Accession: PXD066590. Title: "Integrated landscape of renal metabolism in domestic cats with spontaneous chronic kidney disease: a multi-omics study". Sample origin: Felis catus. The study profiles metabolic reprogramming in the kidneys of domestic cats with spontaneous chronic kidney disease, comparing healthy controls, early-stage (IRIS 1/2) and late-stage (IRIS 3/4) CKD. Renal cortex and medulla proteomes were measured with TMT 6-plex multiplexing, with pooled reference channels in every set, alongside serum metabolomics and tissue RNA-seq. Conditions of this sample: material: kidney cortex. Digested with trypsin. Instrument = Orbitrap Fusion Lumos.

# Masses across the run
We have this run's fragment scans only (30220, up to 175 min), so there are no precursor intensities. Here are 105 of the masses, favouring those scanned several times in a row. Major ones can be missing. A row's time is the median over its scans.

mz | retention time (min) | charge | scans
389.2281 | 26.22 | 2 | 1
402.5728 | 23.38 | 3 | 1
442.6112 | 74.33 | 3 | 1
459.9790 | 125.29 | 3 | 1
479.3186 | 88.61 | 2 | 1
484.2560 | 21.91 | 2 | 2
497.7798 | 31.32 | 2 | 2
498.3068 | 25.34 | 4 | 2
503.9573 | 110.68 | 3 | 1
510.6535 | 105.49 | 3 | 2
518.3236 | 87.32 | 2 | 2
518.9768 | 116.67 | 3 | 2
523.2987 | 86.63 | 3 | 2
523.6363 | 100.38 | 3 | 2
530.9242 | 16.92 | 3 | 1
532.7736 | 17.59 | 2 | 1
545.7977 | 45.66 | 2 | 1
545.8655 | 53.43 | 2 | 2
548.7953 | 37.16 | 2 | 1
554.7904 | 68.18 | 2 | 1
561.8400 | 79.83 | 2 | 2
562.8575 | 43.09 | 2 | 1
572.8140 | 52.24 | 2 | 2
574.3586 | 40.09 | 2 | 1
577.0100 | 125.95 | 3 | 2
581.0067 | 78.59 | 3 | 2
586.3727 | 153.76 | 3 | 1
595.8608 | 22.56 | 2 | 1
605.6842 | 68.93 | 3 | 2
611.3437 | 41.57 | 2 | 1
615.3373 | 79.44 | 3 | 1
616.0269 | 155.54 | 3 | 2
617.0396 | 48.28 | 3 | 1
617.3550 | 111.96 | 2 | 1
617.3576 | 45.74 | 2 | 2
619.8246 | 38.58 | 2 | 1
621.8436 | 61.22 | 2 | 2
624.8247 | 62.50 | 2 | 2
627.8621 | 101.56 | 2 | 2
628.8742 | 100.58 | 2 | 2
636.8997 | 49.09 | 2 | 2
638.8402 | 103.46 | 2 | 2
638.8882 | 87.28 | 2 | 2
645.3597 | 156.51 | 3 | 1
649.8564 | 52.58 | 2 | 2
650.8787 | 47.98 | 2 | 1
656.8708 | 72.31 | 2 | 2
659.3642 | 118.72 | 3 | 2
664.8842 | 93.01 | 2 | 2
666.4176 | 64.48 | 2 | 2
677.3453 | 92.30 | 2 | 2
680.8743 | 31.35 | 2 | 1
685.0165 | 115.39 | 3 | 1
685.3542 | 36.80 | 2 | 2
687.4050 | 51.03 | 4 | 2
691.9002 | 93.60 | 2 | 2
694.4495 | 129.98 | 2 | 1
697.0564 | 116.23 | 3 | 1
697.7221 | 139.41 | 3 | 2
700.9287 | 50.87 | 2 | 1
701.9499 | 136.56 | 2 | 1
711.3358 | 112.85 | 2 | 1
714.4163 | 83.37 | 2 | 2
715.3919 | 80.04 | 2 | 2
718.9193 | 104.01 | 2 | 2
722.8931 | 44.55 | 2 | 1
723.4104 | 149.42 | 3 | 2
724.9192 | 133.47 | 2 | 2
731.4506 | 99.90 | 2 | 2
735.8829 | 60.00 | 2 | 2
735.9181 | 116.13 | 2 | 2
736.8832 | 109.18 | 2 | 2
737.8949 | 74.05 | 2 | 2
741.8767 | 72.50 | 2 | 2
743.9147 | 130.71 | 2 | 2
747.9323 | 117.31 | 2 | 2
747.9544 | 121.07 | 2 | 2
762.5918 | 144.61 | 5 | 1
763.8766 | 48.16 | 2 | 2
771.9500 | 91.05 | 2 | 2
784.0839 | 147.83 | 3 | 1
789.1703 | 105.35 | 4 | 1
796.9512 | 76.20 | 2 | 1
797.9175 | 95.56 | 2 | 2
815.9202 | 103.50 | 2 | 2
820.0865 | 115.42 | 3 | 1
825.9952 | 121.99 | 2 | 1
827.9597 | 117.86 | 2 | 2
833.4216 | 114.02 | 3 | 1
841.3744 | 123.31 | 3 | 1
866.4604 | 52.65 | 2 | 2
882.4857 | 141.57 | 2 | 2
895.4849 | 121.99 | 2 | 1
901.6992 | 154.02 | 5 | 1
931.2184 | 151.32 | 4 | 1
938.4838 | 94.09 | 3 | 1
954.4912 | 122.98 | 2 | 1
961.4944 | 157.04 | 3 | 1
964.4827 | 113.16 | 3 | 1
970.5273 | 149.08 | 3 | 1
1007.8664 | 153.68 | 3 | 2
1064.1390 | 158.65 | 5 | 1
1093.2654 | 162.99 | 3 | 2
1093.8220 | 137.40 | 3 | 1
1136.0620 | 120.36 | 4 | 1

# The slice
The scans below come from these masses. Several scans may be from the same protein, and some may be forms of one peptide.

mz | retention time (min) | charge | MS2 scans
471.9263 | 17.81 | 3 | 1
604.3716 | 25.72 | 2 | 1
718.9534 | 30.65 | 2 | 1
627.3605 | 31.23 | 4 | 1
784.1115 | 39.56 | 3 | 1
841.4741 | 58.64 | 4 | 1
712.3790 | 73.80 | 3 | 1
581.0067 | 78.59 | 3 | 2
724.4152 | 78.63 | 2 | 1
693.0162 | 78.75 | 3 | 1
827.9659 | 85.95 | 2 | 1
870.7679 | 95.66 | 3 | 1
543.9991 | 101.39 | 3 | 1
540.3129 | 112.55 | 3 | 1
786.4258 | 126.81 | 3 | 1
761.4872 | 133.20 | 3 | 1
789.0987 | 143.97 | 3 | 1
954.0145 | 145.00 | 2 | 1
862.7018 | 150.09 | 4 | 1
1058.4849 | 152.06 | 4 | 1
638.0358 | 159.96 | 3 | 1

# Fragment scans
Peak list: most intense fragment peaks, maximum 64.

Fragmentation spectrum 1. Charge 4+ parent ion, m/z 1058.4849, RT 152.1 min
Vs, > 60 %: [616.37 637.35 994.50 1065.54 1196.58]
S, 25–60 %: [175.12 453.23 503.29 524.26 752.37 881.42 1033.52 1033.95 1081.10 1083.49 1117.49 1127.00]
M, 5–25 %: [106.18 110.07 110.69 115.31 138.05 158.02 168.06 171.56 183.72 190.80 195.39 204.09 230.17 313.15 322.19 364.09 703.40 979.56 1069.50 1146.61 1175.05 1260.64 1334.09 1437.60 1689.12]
Rank 1: [TMT6plex]-MAAISESNINFC[Carbamidomethyl]GSHC[Carbamidomethyl]GVSIGEDGPSQMALEDLAMFR - 0.90
Source protein: Transketolase (TKT, A0ABI7YVR3)
Ion assignments: 175.12 = y1 | 322.19 = y2 | 453.23 = y3 | 524.26 = y4 | 637.35 = y5 | 752.37 = y6 | 881.42 = y7 | 994.50 = y8 | 1065.54 = y9 | 1196.58 = y10 | 1083.49 = y20++ | 503.29 = b3 | 616.37 = b4 | 703.40 = b5 | 1033.52 = b8 | 1146.61 = b9 | 1260.64 = b10 | 1117.49 = b19-H2O++ | 313.15 = internal-PSQ | 110.07 = imm. H | 230.17 = intact tag

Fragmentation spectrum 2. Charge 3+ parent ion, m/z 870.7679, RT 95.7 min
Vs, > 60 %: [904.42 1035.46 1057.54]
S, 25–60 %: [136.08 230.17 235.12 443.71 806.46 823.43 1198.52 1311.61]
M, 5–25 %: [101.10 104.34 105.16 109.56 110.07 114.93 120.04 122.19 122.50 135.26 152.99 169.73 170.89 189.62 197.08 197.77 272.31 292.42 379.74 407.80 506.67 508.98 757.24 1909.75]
Rank 1: unassigned

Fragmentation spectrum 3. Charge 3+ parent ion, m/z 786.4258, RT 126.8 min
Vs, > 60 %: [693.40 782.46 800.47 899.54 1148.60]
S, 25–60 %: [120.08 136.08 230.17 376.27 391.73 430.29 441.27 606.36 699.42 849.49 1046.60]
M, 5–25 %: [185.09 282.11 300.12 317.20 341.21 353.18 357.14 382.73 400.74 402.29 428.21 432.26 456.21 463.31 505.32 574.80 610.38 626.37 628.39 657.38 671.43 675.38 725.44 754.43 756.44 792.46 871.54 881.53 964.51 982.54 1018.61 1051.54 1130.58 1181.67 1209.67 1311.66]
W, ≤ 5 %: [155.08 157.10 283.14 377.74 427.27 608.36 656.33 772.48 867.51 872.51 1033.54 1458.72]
Rank 1: [TMT6plex]-SIPTATVFYPSDGVSTEK[TMT6plex] - 0.99
Source protein: Transketolase (TKT, A0ABI7YVR3)
Ion assignments: 376.27 = y1 | 505.32 = y2 | 606.36 = y3 | 693.40 = y4 | 792.46 = y5 | 849.49 = y6 | 964.51 = y7 | 1051.54 = y8 | 1148.60 = y9 | 574.80 = y9++ | 1311.66 = y10 | 656.33 = y10++ | 1458.72 = y11 | 317.20 = b1 | 430.29 = b2 | 628.39 = b4 | 699.42 = b5 | 800.47 = b6 | 899.54 = b7 | 1046.60 = b8 | 1209.67 = b9 | 675.38 = y4-H2O | 1033.54 = y8-H2O | 1130.58 = y9-H2O | 610.38 = b4-H2O | 782.46 = b6-H2O | 881.53 = b7-H2O | 402.29 = a2 | 671.43 = a5 | 772.48 = a6 | 871.54 = a7 | 1018.61 = a8 | 1181.67 = a9 | 157.10 = internal-GV | 185.09 = internal-PS | 282.11 = internal-PSD-H2O | 300.12 = internal-PSD | 357.14 = internal-PSDG | 456.21 = internal-PSDGV | 120.08 = imm. F | 136.08 = imm. Y | 230.17 = intact tag

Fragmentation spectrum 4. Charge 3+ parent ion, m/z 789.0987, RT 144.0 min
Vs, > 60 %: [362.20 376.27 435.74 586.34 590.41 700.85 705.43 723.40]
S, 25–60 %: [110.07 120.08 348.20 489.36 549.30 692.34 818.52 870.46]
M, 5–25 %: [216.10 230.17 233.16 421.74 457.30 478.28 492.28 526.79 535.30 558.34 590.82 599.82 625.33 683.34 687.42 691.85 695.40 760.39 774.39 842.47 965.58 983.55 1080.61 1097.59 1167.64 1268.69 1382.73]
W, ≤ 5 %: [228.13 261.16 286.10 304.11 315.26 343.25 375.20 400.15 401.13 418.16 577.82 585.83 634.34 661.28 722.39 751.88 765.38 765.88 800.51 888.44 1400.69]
Rank 1: [TMT6plex]-LNEHFLNTSDFLDTIK[TMT6plex] - 0.99
Source protein: Isocitrate dehydrogenase [NADP] (IDH2, A0ABI7YM89)
Ion assignments: 376.27 = y1 | 489.36 = y2 | 590.41 = y3 | 705.43 = y4 | 818.52 = y5 | 965.58 = y6 | 1080.61 = y7 | 1167.64 = y8 | 1268.69 = y9 | 1382.73 = y10 | 343.25 = b1 | 457.30 = b2 | 586.34 = b3 | 723.40 = b4 | 362.20 = b4++ | 870.46 = b5 | 435.74 = b5++ | 983.55 = b6 | 492.28 = b6++ | 1097.59 = b7 | 549.30 = b7++ | 599.82 = b8++ | 1400.69 = b10 | 700.85 = b10++ | 774.39 = b11++ | 888.44 = b13++ | 687.42 = y4-H2O | 800.51 = y5-H2O | 590.82 = b8-H2O++ | 634.34 = b9-H2O++ | 691.85 = b10-H2O++ | 692.34 = b10-NH3++ | 765.38 = b11-H2O++ | 765.88 = b11-NH3++ | 315.26 = a1 | 558.34 = a3 | 695.40 = a4 | 842.47 = a5 | 216.10 = internal-NT | 228.13 = internal-LN | 233.16 = internal-FL-CO | 261.16 = internal-FL | 286.10 = internal-TSD-H2O | 304.11 = internal-TSD | 375.20 = internal-FLN | 418.16 = internal-NTSD | 110.07 = imm. H | 120.08 = imm. F | 230.17 = intact tag

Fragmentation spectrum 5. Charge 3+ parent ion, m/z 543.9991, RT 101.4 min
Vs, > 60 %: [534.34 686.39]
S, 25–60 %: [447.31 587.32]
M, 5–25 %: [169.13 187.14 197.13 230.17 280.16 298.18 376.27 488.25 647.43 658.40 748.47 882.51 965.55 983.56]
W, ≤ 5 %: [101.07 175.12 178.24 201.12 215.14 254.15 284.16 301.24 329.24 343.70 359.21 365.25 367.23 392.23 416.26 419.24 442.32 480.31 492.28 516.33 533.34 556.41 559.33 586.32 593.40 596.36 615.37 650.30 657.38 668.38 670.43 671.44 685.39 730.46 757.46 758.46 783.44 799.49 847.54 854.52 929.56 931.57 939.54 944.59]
Rank 1: [TMT6plex]-EEVVPVTISAK[TMT6plex] - 0.99
Source protein: Acetyl-CoA acetyltransferase, mitochondrial (ACAT1, A0ABI7XE45)
Ion assignments: 376.27 = y1 | 447.31 = y2 | 534.34 = y3 | 647.43 = y4 | 748.47 = y5 | 847.54 = y6 | 944.59 = y7 | 359.21 = b1 | 488.25 = b2 | 587.32 = b3 | 686.39 = b4 | 783.44 = b5 | 882.51 = b6 | 983.56 = b7 | 516.33 = y3-H2O | 730.46 = y5-H2O | 668.38 = b4-H2O | 965.55 = b7-H2O | 559.33 = a3 | 658.40 = a4 | 854.52 = a6 | 169.13 = internal-VP-CO | 187.14 = internal-TI-CO | 197.13 = internal-VP | 201.12 = internal-VT | 215.14 = internal-TI | 280.16 = internal-PVT-H2O | 298.18 = internal-PVT | 230.17 = intact tag

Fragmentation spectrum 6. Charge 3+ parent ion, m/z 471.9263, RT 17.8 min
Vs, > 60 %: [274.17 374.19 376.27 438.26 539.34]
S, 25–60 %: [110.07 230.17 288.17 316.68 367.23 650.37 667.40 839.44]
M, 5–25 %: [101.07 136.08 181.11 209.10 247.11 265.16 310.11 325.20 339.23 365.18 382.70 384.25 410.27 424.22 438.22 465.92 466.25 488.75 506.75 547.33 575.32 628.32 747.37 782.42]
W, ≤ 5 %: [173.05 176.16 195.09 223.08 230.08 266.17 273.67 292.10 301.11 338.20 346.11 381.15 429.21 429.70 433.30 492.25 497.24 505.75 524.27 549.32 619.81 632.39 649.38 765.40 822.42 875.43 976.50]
Rank 1: [TMT6plex]-HAHGDQYK[TMT6plex] - 0.99
Source protein: Isocitrate dehydrogenase [NADP] (IDH2, A0ABI7YM89)
Ion assignments: 376.27 = y1 | 539.34 = y2 | 667.40 = y3 | 782.42 = y4 | 839.44 = y5 | 976.50 = y6 | 488.75 = y6++ | 524.27 = y7++ | 367.23 = b1 | 438.26 = b2 | 575.32 = b3 | 288.17 = b3++ | 316.68 = b4++ | 747.37 = b5 | 374.19 = b5++ | 875.43 = b6 | 438.22 = b6++ | 650.37 = y3-NH3 | 765.40 = y4-NH3 | 822.42 = y5-NH3 | 365.18 = b5-H2O++ | 429.21 = b6-H2O++ | 429.70 = b6-NH3++ | 339.23 = a1 | 410.27 = a2 | 547.33 = a3 | 465.92 = precursor-H2O+++ | 466.25 = precursor-NH3+++ | 173.05 = internal-GD | 181.11 = internal-AH-CO | 195.09 = internal-HG | 209.10 = internal-AH | 301.11 = internal-GDQ | 310.11 = internal-HGD | 381.15 = internal-AHGD | 101.07 = imm. Q | 110.07 = imm. H | 136.08 = imm. Y | 230.17 = intact tag

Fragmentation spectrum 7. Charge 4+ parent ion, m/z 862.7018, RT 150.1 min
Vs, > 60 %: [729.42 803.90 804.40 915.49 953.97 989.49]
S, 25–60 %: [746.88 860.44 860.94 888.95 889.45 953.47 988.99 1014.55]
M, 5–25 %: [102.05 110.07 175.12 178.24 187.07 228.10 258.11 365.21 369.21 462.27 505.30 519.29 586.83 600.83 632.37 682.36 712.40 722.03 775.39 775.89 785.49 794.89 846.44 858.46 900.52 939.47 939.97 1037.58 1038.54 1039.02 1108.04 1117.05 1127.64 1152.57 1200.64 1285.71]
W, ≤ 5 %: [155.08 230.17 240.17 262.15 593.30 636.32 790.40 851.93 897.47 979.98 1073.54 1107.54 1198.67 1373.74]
Rank 1: [TMT6plex]-ILTVEDHYYEGGIGEAVSSALVGEPGITVSR - 0.99
Source protein: Transketolase (TKT, A0ABI7YVR3)
Ion assignments: 175.12 = y1 | 262.15 = y2 | 462.27 = y4 | 632.37 = y6 | 729.42 = y7 | 365.21 = y7++ | 858.46 = y8 | 915.49 = y9 | 1014.55 = y10 | 1127.64 = y11 | 1198.67 = y12 | 1285.71 = y13 | 785.49 = b5 | 900.52 = b6 | 1037.58 = b7 | 519.29 = b7++ | 1200.64 = b8 | 600.83 = b8++ | 682.36 = b9++ | 746.88 = b10++ | 775.39 = b11++ | 803.90 = b12++ | 860.44 = b13++ | 888.95 = b14++ | 953.47 = b15++ | 988.99 = b16++ | 712.40 = y7-NH3 | 897.47 = y9-H2O | 794.89 = b12-H2O++ | 979.98 = b16-H2O++ | 155.08 = internal-PG | 187.07 = internal-EG | 258.11 = internal-GEA | 369.21 = internal-PGIT | 102.05 = imm. E | 110.07 = imm. H | 230.17 = intact tag | 775.89 = b11++ iso1 | 804.40 = b12++ iso1 | 860.94 = b13++ iso1 | 889.45 = b14++ iso1 | 953.97 = b15++ iso1 | 989.49 = b16++ iso1

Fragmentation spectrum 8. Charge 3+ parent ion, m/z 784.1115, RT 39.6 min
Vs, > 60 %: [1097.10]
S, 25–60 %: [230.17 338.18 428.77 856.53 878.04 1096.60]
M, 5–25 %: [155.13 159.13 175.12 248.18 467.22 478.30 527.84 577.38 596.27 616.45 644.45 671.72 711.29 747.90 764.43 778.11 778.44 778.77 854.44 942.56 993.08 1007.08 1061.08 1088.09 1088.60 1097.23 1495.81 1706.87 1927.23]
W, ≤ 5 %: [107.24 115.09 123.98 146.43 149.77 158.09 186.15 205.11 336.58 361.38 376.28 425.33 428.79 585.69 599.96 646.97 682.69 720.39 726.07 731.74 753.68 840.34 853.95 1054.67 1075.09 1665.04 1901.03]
Rank 1: [TMT6plex]-GK[TMT6plex]PDVVVK[TMT6plex]EDEEYR - 0.99
Source protein: Acetyl-CoA acetyltransferase, mitochondrial (ACAT1, A0ABI7XE45)
Ion assignments: 175.12 = y1 | 338.18 = y2 | 467.22 = y3 | 596.27 = y4 | 711.29 = y5 | 840.34 = y6 | 747.90 = y10++ | 1706.87 = y12 | 853.95 = y12++ | 644.45 = b2 | 856.53 = b4 | 428.77 = b4++ | 478.30 = b5++ | 1054.67 = b6 | 527.84 = b6++ | 577.38 = b7++ | 878.04 = b10++ | 942.56 = b11++ | 1007.08 = b12++ | 158.09 = y1-NH3 | 616.45 = a2 | 778.11 = precursor-H2O+++ | 778.44 = precursor-NH3+++ | 230.17 = intact tag | 778.77 = precursor-NH3+++ iso1

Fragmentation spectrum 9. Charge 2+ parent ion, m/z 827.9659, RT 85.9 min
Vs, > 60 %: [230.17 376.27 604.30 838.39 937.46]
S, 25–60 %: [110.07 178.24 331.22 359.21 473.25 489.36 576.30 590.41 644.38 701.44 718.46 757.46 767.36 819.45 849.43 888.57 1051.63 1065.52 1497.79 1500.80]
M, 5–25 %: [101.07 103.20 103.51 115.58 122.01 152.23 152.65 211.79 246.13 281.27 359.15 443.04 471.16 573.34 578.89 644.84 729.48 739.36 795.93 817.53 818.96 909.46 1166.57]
Rank 1: [TMT6plex]-ENMYAVQTLK[TMT6plex] - 0.99
Source protein: ENTH domain-containing protein (EPN1, A0ABI7ZUU4)
Ion assignments: 376.27 = y1 | 489.36 = y2 | 590.41 = y3 | 718.46 = y4 | 817.53 = y5 | 888.57 = y6 | 1051.63 = y7 | 359.21 = b1 | 473.25 = b2 | 604.30 = b3 | 767.36 = b4 | 838.39 = b5 | 937.46 = b6 | 1065.52 = b7 | 1166.57 = b8 | 701.44 = y4-NH3 | 331.22 = a1 | 576.30 = a3 | 739.36 = a4 | 818.96 = precursor-H2O++ | 819.45 = precursor-NH3++ | 101.07 = imm. Q | 230.17 = intact tag

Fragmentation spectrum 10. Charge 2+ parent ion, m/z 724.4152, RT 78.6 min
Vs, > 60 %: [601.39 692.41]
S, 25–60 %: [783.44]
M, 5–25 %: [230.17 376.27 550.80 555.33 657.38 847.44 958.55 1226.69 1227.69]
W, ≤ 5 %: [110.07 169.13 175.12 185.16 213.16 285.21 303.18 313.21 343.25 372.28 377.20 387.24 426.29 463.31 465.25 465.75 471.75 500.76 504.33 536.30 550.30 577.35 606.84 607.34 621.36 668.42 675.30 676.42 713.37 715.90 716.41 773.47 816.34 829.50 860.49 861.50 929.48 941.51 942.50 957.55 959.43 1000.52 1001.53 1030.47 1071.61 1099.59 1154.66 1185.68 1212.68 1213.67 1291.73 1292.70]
Rank 1: [TMT6plex]-M[Oxidation]LELDPQK[TMT6plex] - 0.99
Source protein: Acetyl-CoA acetyltransferase, mitochondrial (ACAT1, A0ABI7XE45)
Ion assignments: 376.27 = y1 | 504.33 = y2 | 601.39 = y3 | 716.41 = y4 | 829.50 = y5 | 1071.61 = y7 | 377.20 = b1 | 847.44 = b5 | 941.51 = y6-NH3 | 426.29 = b2-CH4SO | 555.33 = b3-CH4SO | 668.42 = b4-CH4SO | 783.44 = b5-CH4SO | 692.41 = precursor-CH4SO++ | 715.90 = precursor-NH3++ | 230.17 = intact tag | 942.50 = y6-NH3 iso1

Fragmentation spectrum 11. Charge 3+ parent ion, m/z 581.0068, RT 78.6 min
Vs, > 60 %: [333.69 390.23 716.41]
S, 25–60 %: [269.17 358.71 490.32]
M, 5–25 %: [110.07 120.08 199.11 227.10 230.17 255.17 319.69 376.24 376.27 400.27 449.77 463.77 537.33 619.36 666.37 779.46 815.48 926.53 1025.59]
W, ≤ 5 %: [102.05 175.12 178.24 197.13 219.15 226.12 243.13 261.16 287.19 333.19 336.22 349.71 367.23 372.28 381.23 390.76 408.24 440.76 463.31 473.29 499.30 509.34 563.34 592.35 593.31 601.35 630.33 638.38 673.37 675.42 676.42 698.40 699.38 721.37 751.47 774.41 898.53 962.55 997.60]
Rank 1: [TMT6plex]-GIHELFVPENK[TMT6plex] - 0.99
Source protein: 3'-phosphoadenosine 5'-phosphosulfate synthase 2 (PAPSS2, A0ABI7WD07)
Ion assignments: 376.27 = y1 | 490.32 = y2 | 619.36 = y3 | 716.41 = y4 | 358.71 = y4++ | 815.48 = y5 | 408.24 = y5++ | 962.55 = y6 | 287.19 = b1 | 400.27 = b2 | 537.33 = b3 | 269.17 = b3++ | 666.37 = b4 | 333.69 = b4++ | 779.46 = b5 | 390.23 = b5++ | 926.53 = b6 | 463.77 = b6++ | 1025.59 = b7 | 473.29 = y2-NH3 | 601.35 = y3-H2O | 698.40 = y4-H2O | 699.38 = y4-NH3 | 349.71 = y4-H2O++ | 381.23 = b5-H2O++ | 372.28 = a2 | 509.34 = a3 | 638.38 = a4 | 751.47 = a5 | 898.53 = a6 | 997.60 = a7 | 197.13 = internal-VP | 199.11 = internal-PE-CO | 227.10 = internal-PE | 243.13 = internal-EL | 261.16 = internal-LF | 102.05 = imm. E | 110.07 = imm. H | 120.08 = imm. F | 230.17 = intact tag

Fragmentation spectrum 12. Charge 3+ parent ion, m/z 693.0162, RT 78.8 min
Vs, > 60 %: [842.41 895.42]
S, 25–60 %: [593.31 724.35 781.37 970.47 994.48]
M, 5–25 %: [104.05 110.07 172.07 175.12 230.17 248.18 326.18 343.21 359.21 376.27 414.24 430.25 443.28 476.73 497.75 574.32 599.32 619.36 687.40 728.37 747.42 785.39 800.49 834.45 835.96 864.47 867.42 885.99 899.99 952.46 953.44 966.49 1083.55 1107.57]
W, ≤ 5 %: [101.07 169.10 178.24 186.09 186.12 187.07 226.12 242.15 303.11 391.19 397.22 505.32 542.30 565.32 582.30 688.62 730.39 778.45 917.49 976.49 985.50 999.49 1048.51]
Rank 1: [TMT6plex]-EAYMGNVLQGGEGQAPAR - 0.99
Source protein: Acetyl-CoA acetyltransferase, mitochondrial (ACAT1, A0ABI7XE45)
Ion assignments: 175.12 = y1 | 343.21 = y3 | 414.24 = y4 | 542.30 = y5 | 599.32 = y6 | 728.37 = y7 | 785.39 = y8 | 842.41 = y9 | 970.47 = y10 | 1083.55 = y11 | 359.21 = b1 | 430.25 = b2 | 593.31 = b3 | 724.35 = b4 | 781.37 = b5 | 895.42 = b6 | 994.48 = b7 | 1107.57 = b8 | 326.18 = y3-NH3 | 397.22 = y4-NH3 | 582.30 = y6-NH3 | 952.46 = y10-H2O | 953.44 = y10-NH3 | 476.73 = y10-H2O++ | 565.32 = a3 | 867.42 = a6 | 966.49 = a7 | 169.10 = internal-AP | 172.07 = internal-GN | 186.09 = internal-QG | 187.07 = internal-GE | 242.15 = internal-LQ | 303.11 = internal-MGN | 101.07 = imm. Q | 104.05 = imm. M | 230.17 = intact tag

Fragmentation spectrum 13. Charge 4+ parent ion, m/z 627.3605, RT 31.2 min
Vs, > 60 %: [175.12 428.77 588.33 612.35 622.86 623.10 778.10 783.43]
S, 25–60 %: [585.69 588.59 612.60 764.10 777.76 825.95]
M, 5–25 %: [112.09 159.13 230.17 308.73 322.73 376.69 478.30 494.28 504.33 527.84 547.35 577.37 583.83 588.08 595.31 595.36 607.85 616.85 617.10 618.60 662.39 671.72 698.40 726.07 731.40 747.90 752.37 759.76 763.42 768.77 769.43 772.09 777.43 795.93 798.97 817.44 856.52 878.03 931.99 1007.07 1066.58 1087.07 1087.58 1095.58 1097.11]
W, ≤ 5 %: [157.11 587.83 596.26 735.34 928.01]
Against scan 8, this peptide measures about 156.10 Da heavier. Shared peaks include scan 8's b4, b4++, b5++, b6++, b7++, b10++, b12++ and y1. Shifted by that mass, divided by the ion's charge: that scan's y2 to 494.28 (y3 here), y4 to 752.37 (y5 here), y10++ to 825.95 (y11++ here), y12++ to 931.99 (y13++ here).
Rank 1: [TMT6plex]-GK[TMT6plex]PDVVVK[TMT6plex]EDEEYRR - 0.99
Source protein: Acetyl-CoA acetyltransferase, mitochondrial (ACAT1, A0ABI7XE45)
Ion assignments: 175.12 = y1 | 494.28 = y3 | 752.37 = y5 | 376.69 = y5++ | 825.95 = y11++ | 931.99 = y13++ | 322.73 = b2++ | 856.52 = b4 | 428.77 = b4++ | 478.30 = b5++ | 527.84 = b6++ | 577.37 = b7++ | 504.33 = b8+++ | 547.35 = b9+++ | 878.03 = b10++ | 585.69 = b10+++ | 1007.07 = b12++ | 671.72 = b12+++ | 726.07 = b13+++ | 778.10 = b14+++ | 157.11 = y1-H2O | 735.34 = y5-NH3 | 817.44 = y11-NH3++ | 622.86 = precursor-H2O++++ | 623.10 = precursor-NH3++++ | 112.09 = imm. R-NH3 | 230.17 = intact tag

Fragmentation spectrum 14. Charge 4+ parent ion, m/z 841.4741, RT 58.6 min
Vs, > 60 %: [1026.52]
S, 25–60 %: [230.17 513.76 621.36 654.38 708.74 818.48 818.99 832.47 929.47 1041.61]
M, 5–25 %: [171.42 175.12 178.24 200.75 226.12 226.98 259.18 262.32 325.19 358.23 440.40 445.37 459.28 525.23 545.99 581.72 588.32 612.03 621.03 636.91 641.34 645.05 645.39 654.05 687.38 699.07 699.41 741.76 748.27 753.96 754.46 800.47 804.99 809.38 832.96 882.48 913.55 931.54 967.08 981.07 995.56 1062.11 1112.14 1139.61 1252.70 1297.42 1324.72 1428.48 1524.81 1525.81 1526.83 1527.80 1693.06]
Rank 1: [TMT6plex]-QTEVLLQPNPNARIEEFVYEK[TMT6plex]LDR via the M+3 peak - 0.80
Source protein: Endophilin-B1 (SH3GLB1, A0ABI7YU88), if the peptide is right
Ion assignments: 175.12 = y1 | 358.23 = b1 | 459.28 = b2 | 588.32 = b3 | 687.38 = b4 | 800.47 = b5 | 913.55 = b6 | 1041.61 = b7 | 1252.70 = b9 | 1526.83 = b22-H2O++ | 230.17 = intact tag

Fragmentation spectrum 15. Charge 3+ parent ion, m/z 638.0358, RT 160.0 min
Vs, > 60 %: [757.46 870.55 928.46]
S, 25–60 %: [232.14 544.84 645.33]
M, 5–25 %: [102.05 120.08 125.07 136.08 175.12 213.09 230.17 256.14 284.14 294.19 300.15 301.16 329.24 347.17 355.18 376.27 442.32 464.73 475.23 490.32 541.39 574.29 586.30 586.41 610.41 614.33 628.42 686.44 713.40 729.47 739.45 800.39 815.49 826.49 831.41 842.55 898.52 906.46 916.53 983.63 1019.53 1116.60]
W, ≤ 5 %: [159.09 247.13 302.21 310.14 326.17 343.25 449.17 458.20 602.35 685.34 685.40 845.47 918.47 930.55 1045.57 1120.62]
Rank 1: [TMT6plex]-VLVSELIPWAVQN[Deamidated]GR via the M+1 peak - 0.90
Source protein: Ubiquinone biosynthesis protein COQ4 homolog, mitochondrial (COQ4, A0ABI7YQB4)
Ion assignments: 175.12 = y1 | 232.14 = y2 | 347.17 = y3 | 475.23 = y4 | 574.29 = y5 | 645.33 = y6 | 831.41 = y7 | 928.46 = y8 | 464.73 = y8++ | 329.24 = b1 | 442.32 = b2 | 541.39 = b3 | 628.42 = b4 | 757.46 = b5 | 870.55 = b6 | 983.63 = b7 | 458.20 = y4-NH3 | 610.41 = b4-H2O | 739.45 = b5-H2O | 729.47 = a5 | 842.55 = a6 | 256.14 = internal-PW-CO | 284.14 = internal-PW | 355.18 = internal-PWA | 102.05 = imm. E | 159.09 = imm. W | 230.17 = intact tag

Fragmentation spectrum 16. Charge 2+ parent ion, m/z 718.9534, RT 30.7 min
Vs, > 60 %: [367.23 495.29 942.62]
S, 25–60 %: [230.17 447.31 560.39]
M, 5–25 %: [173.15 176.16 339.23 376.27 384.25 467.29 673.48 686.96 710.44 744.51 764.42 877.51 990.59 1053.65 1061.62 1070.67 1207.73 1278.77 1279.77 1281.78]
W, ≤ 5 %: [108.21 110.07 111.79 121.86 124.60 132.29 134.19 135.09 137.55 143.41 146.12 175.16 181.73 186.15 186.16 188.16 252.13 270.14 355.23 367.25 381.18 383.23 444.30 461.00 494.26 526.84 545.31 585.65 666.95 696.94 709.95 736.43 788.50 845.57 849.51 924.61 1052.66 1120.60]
Rank 1: [TMT6plex]-HQPTAIIAK[TMT6plex] - 0.99
Source protein: Transketolase (TKT, A0ABI7YVR3)
Ion assignments: 376.27 = y1 | 447.31 = y2 | 560.39 = y3 | 673.48 = y4 | 744.51 = y5 | 845.57 = y6 | 942.62 = y7 | 1070.67 = y8 | 367.23 = b1 | 495.29 = b2 | 764.42 = b5 | 877.51 = b6 | 990.59 = b7 | 1061.62 = b8 | 924.61 = y7-H2O | 1052.66 = y8-H2O | 1053.65 = y8-NH3 | 526.84 = y8-H2O++ | 339.23 = a1 | 467.29 = a2 | 736.43 = a5 | 849.51 = a6 | 709.95 = precursor-H2O++ | 710.44 = precursor-NH3++ | 252.13 = internal-PTA-H2O | 270.14 = internal-PTA | 383.23 = internal-PTAI | 110.07 = imm. H | 230.17 = intact tag

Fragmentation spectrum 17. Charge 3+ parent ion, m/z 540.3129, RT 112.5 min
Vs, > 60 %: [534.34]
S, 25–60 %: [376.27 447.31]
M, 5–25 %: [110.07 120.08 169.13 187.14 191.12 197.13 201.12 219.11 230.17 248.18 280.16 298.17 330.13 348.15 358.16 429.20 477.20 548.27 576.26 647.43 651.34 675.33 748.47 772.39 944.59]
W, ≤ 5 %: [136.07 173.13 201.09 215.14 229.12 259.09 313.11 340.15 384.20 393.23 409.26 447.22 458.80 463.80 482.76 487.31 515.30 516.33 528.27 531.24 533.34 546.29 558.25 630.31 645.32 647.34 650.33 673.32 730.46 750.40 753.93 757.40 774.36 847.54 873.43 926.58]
Relative to scan 5, this peptide measures about 11.06 Da lighter. Shared peaks include scan 5's y1, y2, y3, y4, y5, y6 and y7. Shifted by that mass: scan 5's b1 to 348.15 (b3 here), b2 to 477.20 (b4 here), b3 to 576.26 (b5 here), b4 to 675.33 (b6 here), b5 to 772.39 (b7 here).
Rank 1: FAEEVVPVTISAK[TMT6plex] - 0.99
Source protein: Acetyl-CoA acetyltransferase, mitochondrial (ACAT1, A0ABI7XE45)
Ion assignments: 376.27 = y1 | 447.31 = y2 | 534.34 = y3 | 647.43 = y4 | 748.47 = y5 | 847.54 = y6 | 944.59 = y7 | 219.11 = b2 | 348.15 = b3 | 477.20 = b4 | 576.26 = b5 | 675.33 = b6 | 772.39 = b7 | 516.33 = y3-H2O | 730.46 = y5-H2O | 926.58 = y7-H2O | 463.80 = y7-H2O++ | 558.25 = b5-H2O | 191.12 = a2 | 548.27 = a5 | 647.34 = a6 | 169.13 = internal-VP-CO | 173.13 = internal-VT-CO | 187.14 = internal-TI-CO | 197.13 = internal-VP | 201.09 = internal-AE | 201.12 = internal-VT | 215.14 = internal-TI | 229.12 = internal-EV | 259.09 = internal-EE | 280.16 = internal-PVT-H2O | 298.17 = internal-PVT | 330.13 = internal-AEE | 340.15 = internal-EEV-H2O | 358.16 = internal-EEV | 429.20 = internal-AEEV | 120.08 = imm. F | 230.17 = intact tag

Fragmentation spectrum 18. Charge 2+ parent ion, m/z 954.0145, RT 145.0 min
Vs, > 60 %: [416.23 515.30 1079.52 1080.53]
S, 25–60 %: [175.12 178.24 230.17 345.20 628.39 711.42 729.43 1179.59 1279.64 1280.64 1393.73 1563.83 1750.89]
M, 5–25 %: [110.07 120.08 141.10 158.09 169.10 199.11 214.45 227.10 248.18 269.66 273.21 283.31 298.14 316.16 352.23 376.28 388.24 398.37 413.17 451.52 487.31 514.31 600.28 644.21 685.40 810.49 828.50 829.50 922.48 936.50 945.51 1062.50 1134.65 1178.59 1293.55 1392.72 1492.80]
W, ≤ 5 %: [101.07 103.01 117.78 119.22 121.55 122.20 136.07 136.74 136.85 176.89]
Rank 1: [TMT6plex]-DAVITVPAFFNQAER - 0.99
Source protein: Hypoxia up-regulated protein 1 (HYOU1, A0ABI7ZPE1)
Ion assignments: 175.12 = y1 | 1079.52 = y9 | 1178.59 = y10 | 1279.64 = y11 | 1392.72 = y12 | 345.20 = b1 | 416.23 = b2 | 515.30 = b3 | 628.39 = b4 | 729.43 = b5 | 828.50 = b6 | 158.09 = y1-NH3 | 600.28 = y5-NH3 | 1062.50 = y9-NH3 | 711.42 = b5-H2O | 810.49 = b6-H2O | 388.24 = a2 | 487.31 = a3 | 141.10 = internal-PA-CO | 169.10 = internal-PA | 316.16 = internal-PAF | 101.07 = imm. Q | 120.08 = imm. F | 230.17 = intact tag | 829.50 = b6 iso1

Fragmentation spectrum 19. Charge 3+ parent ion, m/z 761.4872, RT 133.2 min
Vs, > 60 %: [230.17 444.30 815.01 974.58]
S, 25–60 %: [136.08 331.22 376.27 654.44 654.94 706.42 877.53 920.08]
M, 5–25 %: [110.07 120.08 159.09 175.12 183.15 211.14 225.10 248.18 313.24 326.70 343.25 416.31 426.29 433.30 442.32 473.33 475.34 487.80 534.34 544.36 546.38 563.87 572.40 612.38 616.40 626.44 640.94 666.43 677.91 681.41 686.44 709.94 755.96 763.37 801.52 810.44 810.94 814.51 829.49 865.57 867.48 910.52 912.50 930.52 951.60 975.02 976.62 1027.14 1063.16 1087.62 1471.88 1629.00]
Rank 1: [TMT6plex]-TIPIPISK[TMT6plex]PPVFTGK[TMT6plex] - 0.99
Source protein: Dihydrolipoamide acetyltransferase component of pyruvate dehydrogenase complex (DBT, A0ABI7YYP4)
Ion assignments: 376.27 = y1 | 433.30 = y2 | 534.34 = y3 | 681.41 = y4 | 877.53 = y6 | 974.58 = y7 | 487.80 = y7++ | 666.43 = y8++ | 709.94 = y9++ | 815.01 = y11++ | 920.08 = y13++ | 976.62 = y14++ | 331.22 = b1 | 444.30 = b2 | 654.44 = b4 | 951.60 = b7 | 654.94 = b8++ | 801.52 = b11++ | 426.29 = b2-H2O | 416.31 = a2 | 626.44 = a4 | 183.15 = internal-IP-CO | 211.14 = internal-IP | 865.57 = internal-PIPISK[TMT6plex] | 120.08 = imm. F | 230.17 = intact tag

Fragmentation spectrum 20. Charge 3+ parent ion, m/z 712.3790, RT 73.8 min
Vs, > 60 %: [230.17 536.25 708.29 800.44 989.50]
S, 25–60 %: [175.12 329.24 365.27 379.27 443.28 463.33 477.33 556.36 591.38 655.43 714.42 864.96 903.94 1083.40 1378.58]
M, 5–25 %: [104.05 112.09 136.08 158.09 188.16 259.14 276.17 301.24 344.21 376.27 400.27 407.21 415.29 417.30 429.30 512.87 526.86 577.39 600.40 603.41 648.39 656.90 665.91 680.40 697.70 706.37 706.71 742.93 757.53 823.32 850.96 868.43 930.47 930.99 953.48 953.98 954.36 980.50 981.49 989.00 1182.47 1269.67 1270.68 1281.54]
Rank 1: [TMT6plex]-VAK[TMT6plex]PVVEMDGDEMTR - 0.99
Source protein: Isocitrate dehydrogenase [NADP] (IDH2, A0ABI7YM89)
Ion assignments: 175.12 = y1 | 276.17 = y2 | 407.21 = y3 | 536.25 = y4 | 708.29 = y6 | 823.32 = y7 | 954.36 = y8 | 1083.40 = y9 | 1182.47 = y10 | 1281.54 = y11 | 1378.58 = y12 | 868.43 = y13++ | 903.94 = y14++ | 329.24 = b1 | 400.27 = b2 | 757.53 = b3 | 379.27 = b3++ | 477.33 = b5++ | 526.86 = b6++ | 591.38 = b7++ | 656.90 = b8++ | 714.42 = b9++ | 742.93 = b10++ | 800.44 = b11++ | 864.96 = b12++ | 930.47 = b13++ | 158.09 = y1-NH3 | 259.14 = y2-NH3 | 648.39 = b8-NH3++ | 301.24 = a1 | 706.37 = precursor-H2O+++ | 706.71 = precursor-NH3+++ | 429.30 = internal-AK[TMT6plex] | 104.05 = imm. M | 112.09 = imm. R-NH3 | 230.17 = intact tag

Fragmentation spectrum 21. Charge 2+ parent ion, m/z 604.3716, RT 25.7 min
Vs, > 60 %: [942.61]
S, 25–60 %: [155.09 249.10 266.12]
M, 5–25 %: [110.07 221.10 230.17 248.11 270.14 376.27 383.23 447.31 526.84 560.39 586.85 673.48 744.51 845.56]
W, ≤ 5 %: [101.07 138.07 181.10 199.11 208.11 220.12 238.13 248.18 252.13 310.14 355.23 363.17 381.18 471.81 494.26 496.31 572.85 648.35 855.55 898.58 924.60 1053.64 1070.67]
Against scan 16, this peptide measures about 229.16 Da lighter. Shared peaks include that scan's y1, y2, y3, y4, y5, y6, y7 and y8. Moved by the same mass: that scan's b2 to 266.12, b6 to 648.35.
Rank 1: HQPTAIIAK[TMT6plex] - 0.99
Source protein: Transketolase (TKT, A0ABI7YVR3)
Ion assignments: 376.27 = y1 | 447.31 = y2 | 560.39 = y3 | 673.48 = y4 | 744.51 = y5 | 845.56 = y6 | 942.61 = y7 | 471.81 = y7++ | 1070.67 = y8 | 266.12 = b2 | 648.35 = b6 | 924.60 = y7-H2O | 1053.64 = y8-NH3 | 526.84 = y8-H2O++ | 248.11 = b2-H2O | 249.10 = b2-NH3 | 238.13 = a2 | 181.10 = internal-PT-H2O | 199.11 = internal-PT | 252.13 = internal-PTA-H2O | 270.14 = internal-PTA | 383.23 = internal-PTAI | 496.31 = internal-PTAII | 101.07 = imm. Q | 110.07 = imm. H | 230.17 = intact tag

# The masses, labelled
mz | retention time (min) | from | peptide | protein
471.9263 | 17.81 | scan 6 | [TMT6plex]-HAHGDQYK[TMT6plex] | IDH2
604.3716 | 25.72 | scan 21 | HQPTAIIAK[TMT6plex] | TKT
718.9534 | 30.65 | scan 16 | [TMT6plex]-HQPTAIIAK[TMT6plex] | TKT
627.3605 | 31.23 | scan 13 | [TMT6plex]-GK[TMT6plex]PDVVVK[TMT6plex]EDEEYRR | ACAT1
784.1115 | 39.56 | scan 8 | [TMT6plex]-GK[TMT6plex]PDVVVK[TMT6plex]EDEEYR | ACAT1
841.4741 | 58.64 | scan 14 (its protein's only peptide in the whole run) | [TMT6plex]-QTEVLLQPNPNARIEEFVYEK[TMT6plex]LDR via the M+3 peak (uncertain) | SH3GLB1, if the peptide is right (rests on one peptide)
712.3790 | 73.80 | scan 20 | [TMT6plex]-VAK[TMT6plex]PVVEMDGDEMTR | IDH2
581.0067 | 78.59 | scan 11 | [TMT6plex]-GIHELFVPENK[TMT6plex] | PAPSS2
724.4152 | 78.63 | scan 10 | [TMT6plex]-M[Oxidation]LELDPQK[TMT6plex] | ACAT1
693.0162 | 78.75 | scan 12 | [TMT6plex]-EAYMGNVLQGGEGQAPAR | ACAT1
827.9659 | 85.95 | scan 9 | [TMT6plex]-ENMYAVQTLK[TMT6plex] | EPN1
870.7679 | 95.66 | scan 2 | unlabelled | -
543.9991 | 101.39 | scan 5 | [TMT6plex]-EEVVPVTISAK[TMT6plex] | ACAT1
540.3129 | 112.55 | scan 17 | FAEEVVPVTISAK[TMT6plex] | ACAT1
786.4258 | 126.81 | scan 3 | [TMT6plex]-SIPTATVFYPSDGVSTEK[TMT6plex] | TKT
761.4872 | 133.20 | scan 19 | [TMT6plex]-TIPIPISK[TMT6plex]PPVFTGK[TMT6plex] | DBT
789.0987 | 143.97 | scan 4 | [TMT6plex]-LNEHFLNTSDFLDTIK[TMT6plex] | IDH2
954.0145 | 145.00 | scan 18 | [TMT6plex]-DAVITVPAFFNQAER | HYOU1
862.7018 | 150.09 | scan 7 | [TMT6plex]-ILTVEDHYYEGGIGEAVSSALVGEPGITVSR | TKT
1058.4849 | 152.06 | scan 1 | [TMT6plex]-MAAISESNINFC[Carbamidomethyl]GSHC[Carbamidomethyl]GVSIGEDGPSQMALEDLAMFR | TKT
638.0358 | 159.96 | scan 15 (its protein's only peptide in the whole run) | [TMT6plex]-VLVSELIPWAVQN[Deamidated]GR via the M+1 peak | COQ4 (rests on one peptide)

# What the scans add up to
- Scans 1, 3, 7, 16 and 21: 4 peptides of Transketolase (TKT, A0ABI7YVR3). These scans cover residues 296-304, 465-519 and 619-649 of its 686 residues.
- Scans 4, 6 and 20: 3 peptides of Isocitrate dehydrogenase [NADP] (IDH2, A0ABI7YM89). These scans cover residues 46-60, 173-180 and 427-442 of its 452 residues.
- Scans 5, 8, 10, 12, 13 and 17: 6 peptides of Acetyl-CoA acetyltransferase, mitochondrial (ACAT1, A0ABI7XE45). These scans cover residues 88-105, 231-258 and 366-373 of its 427 residues.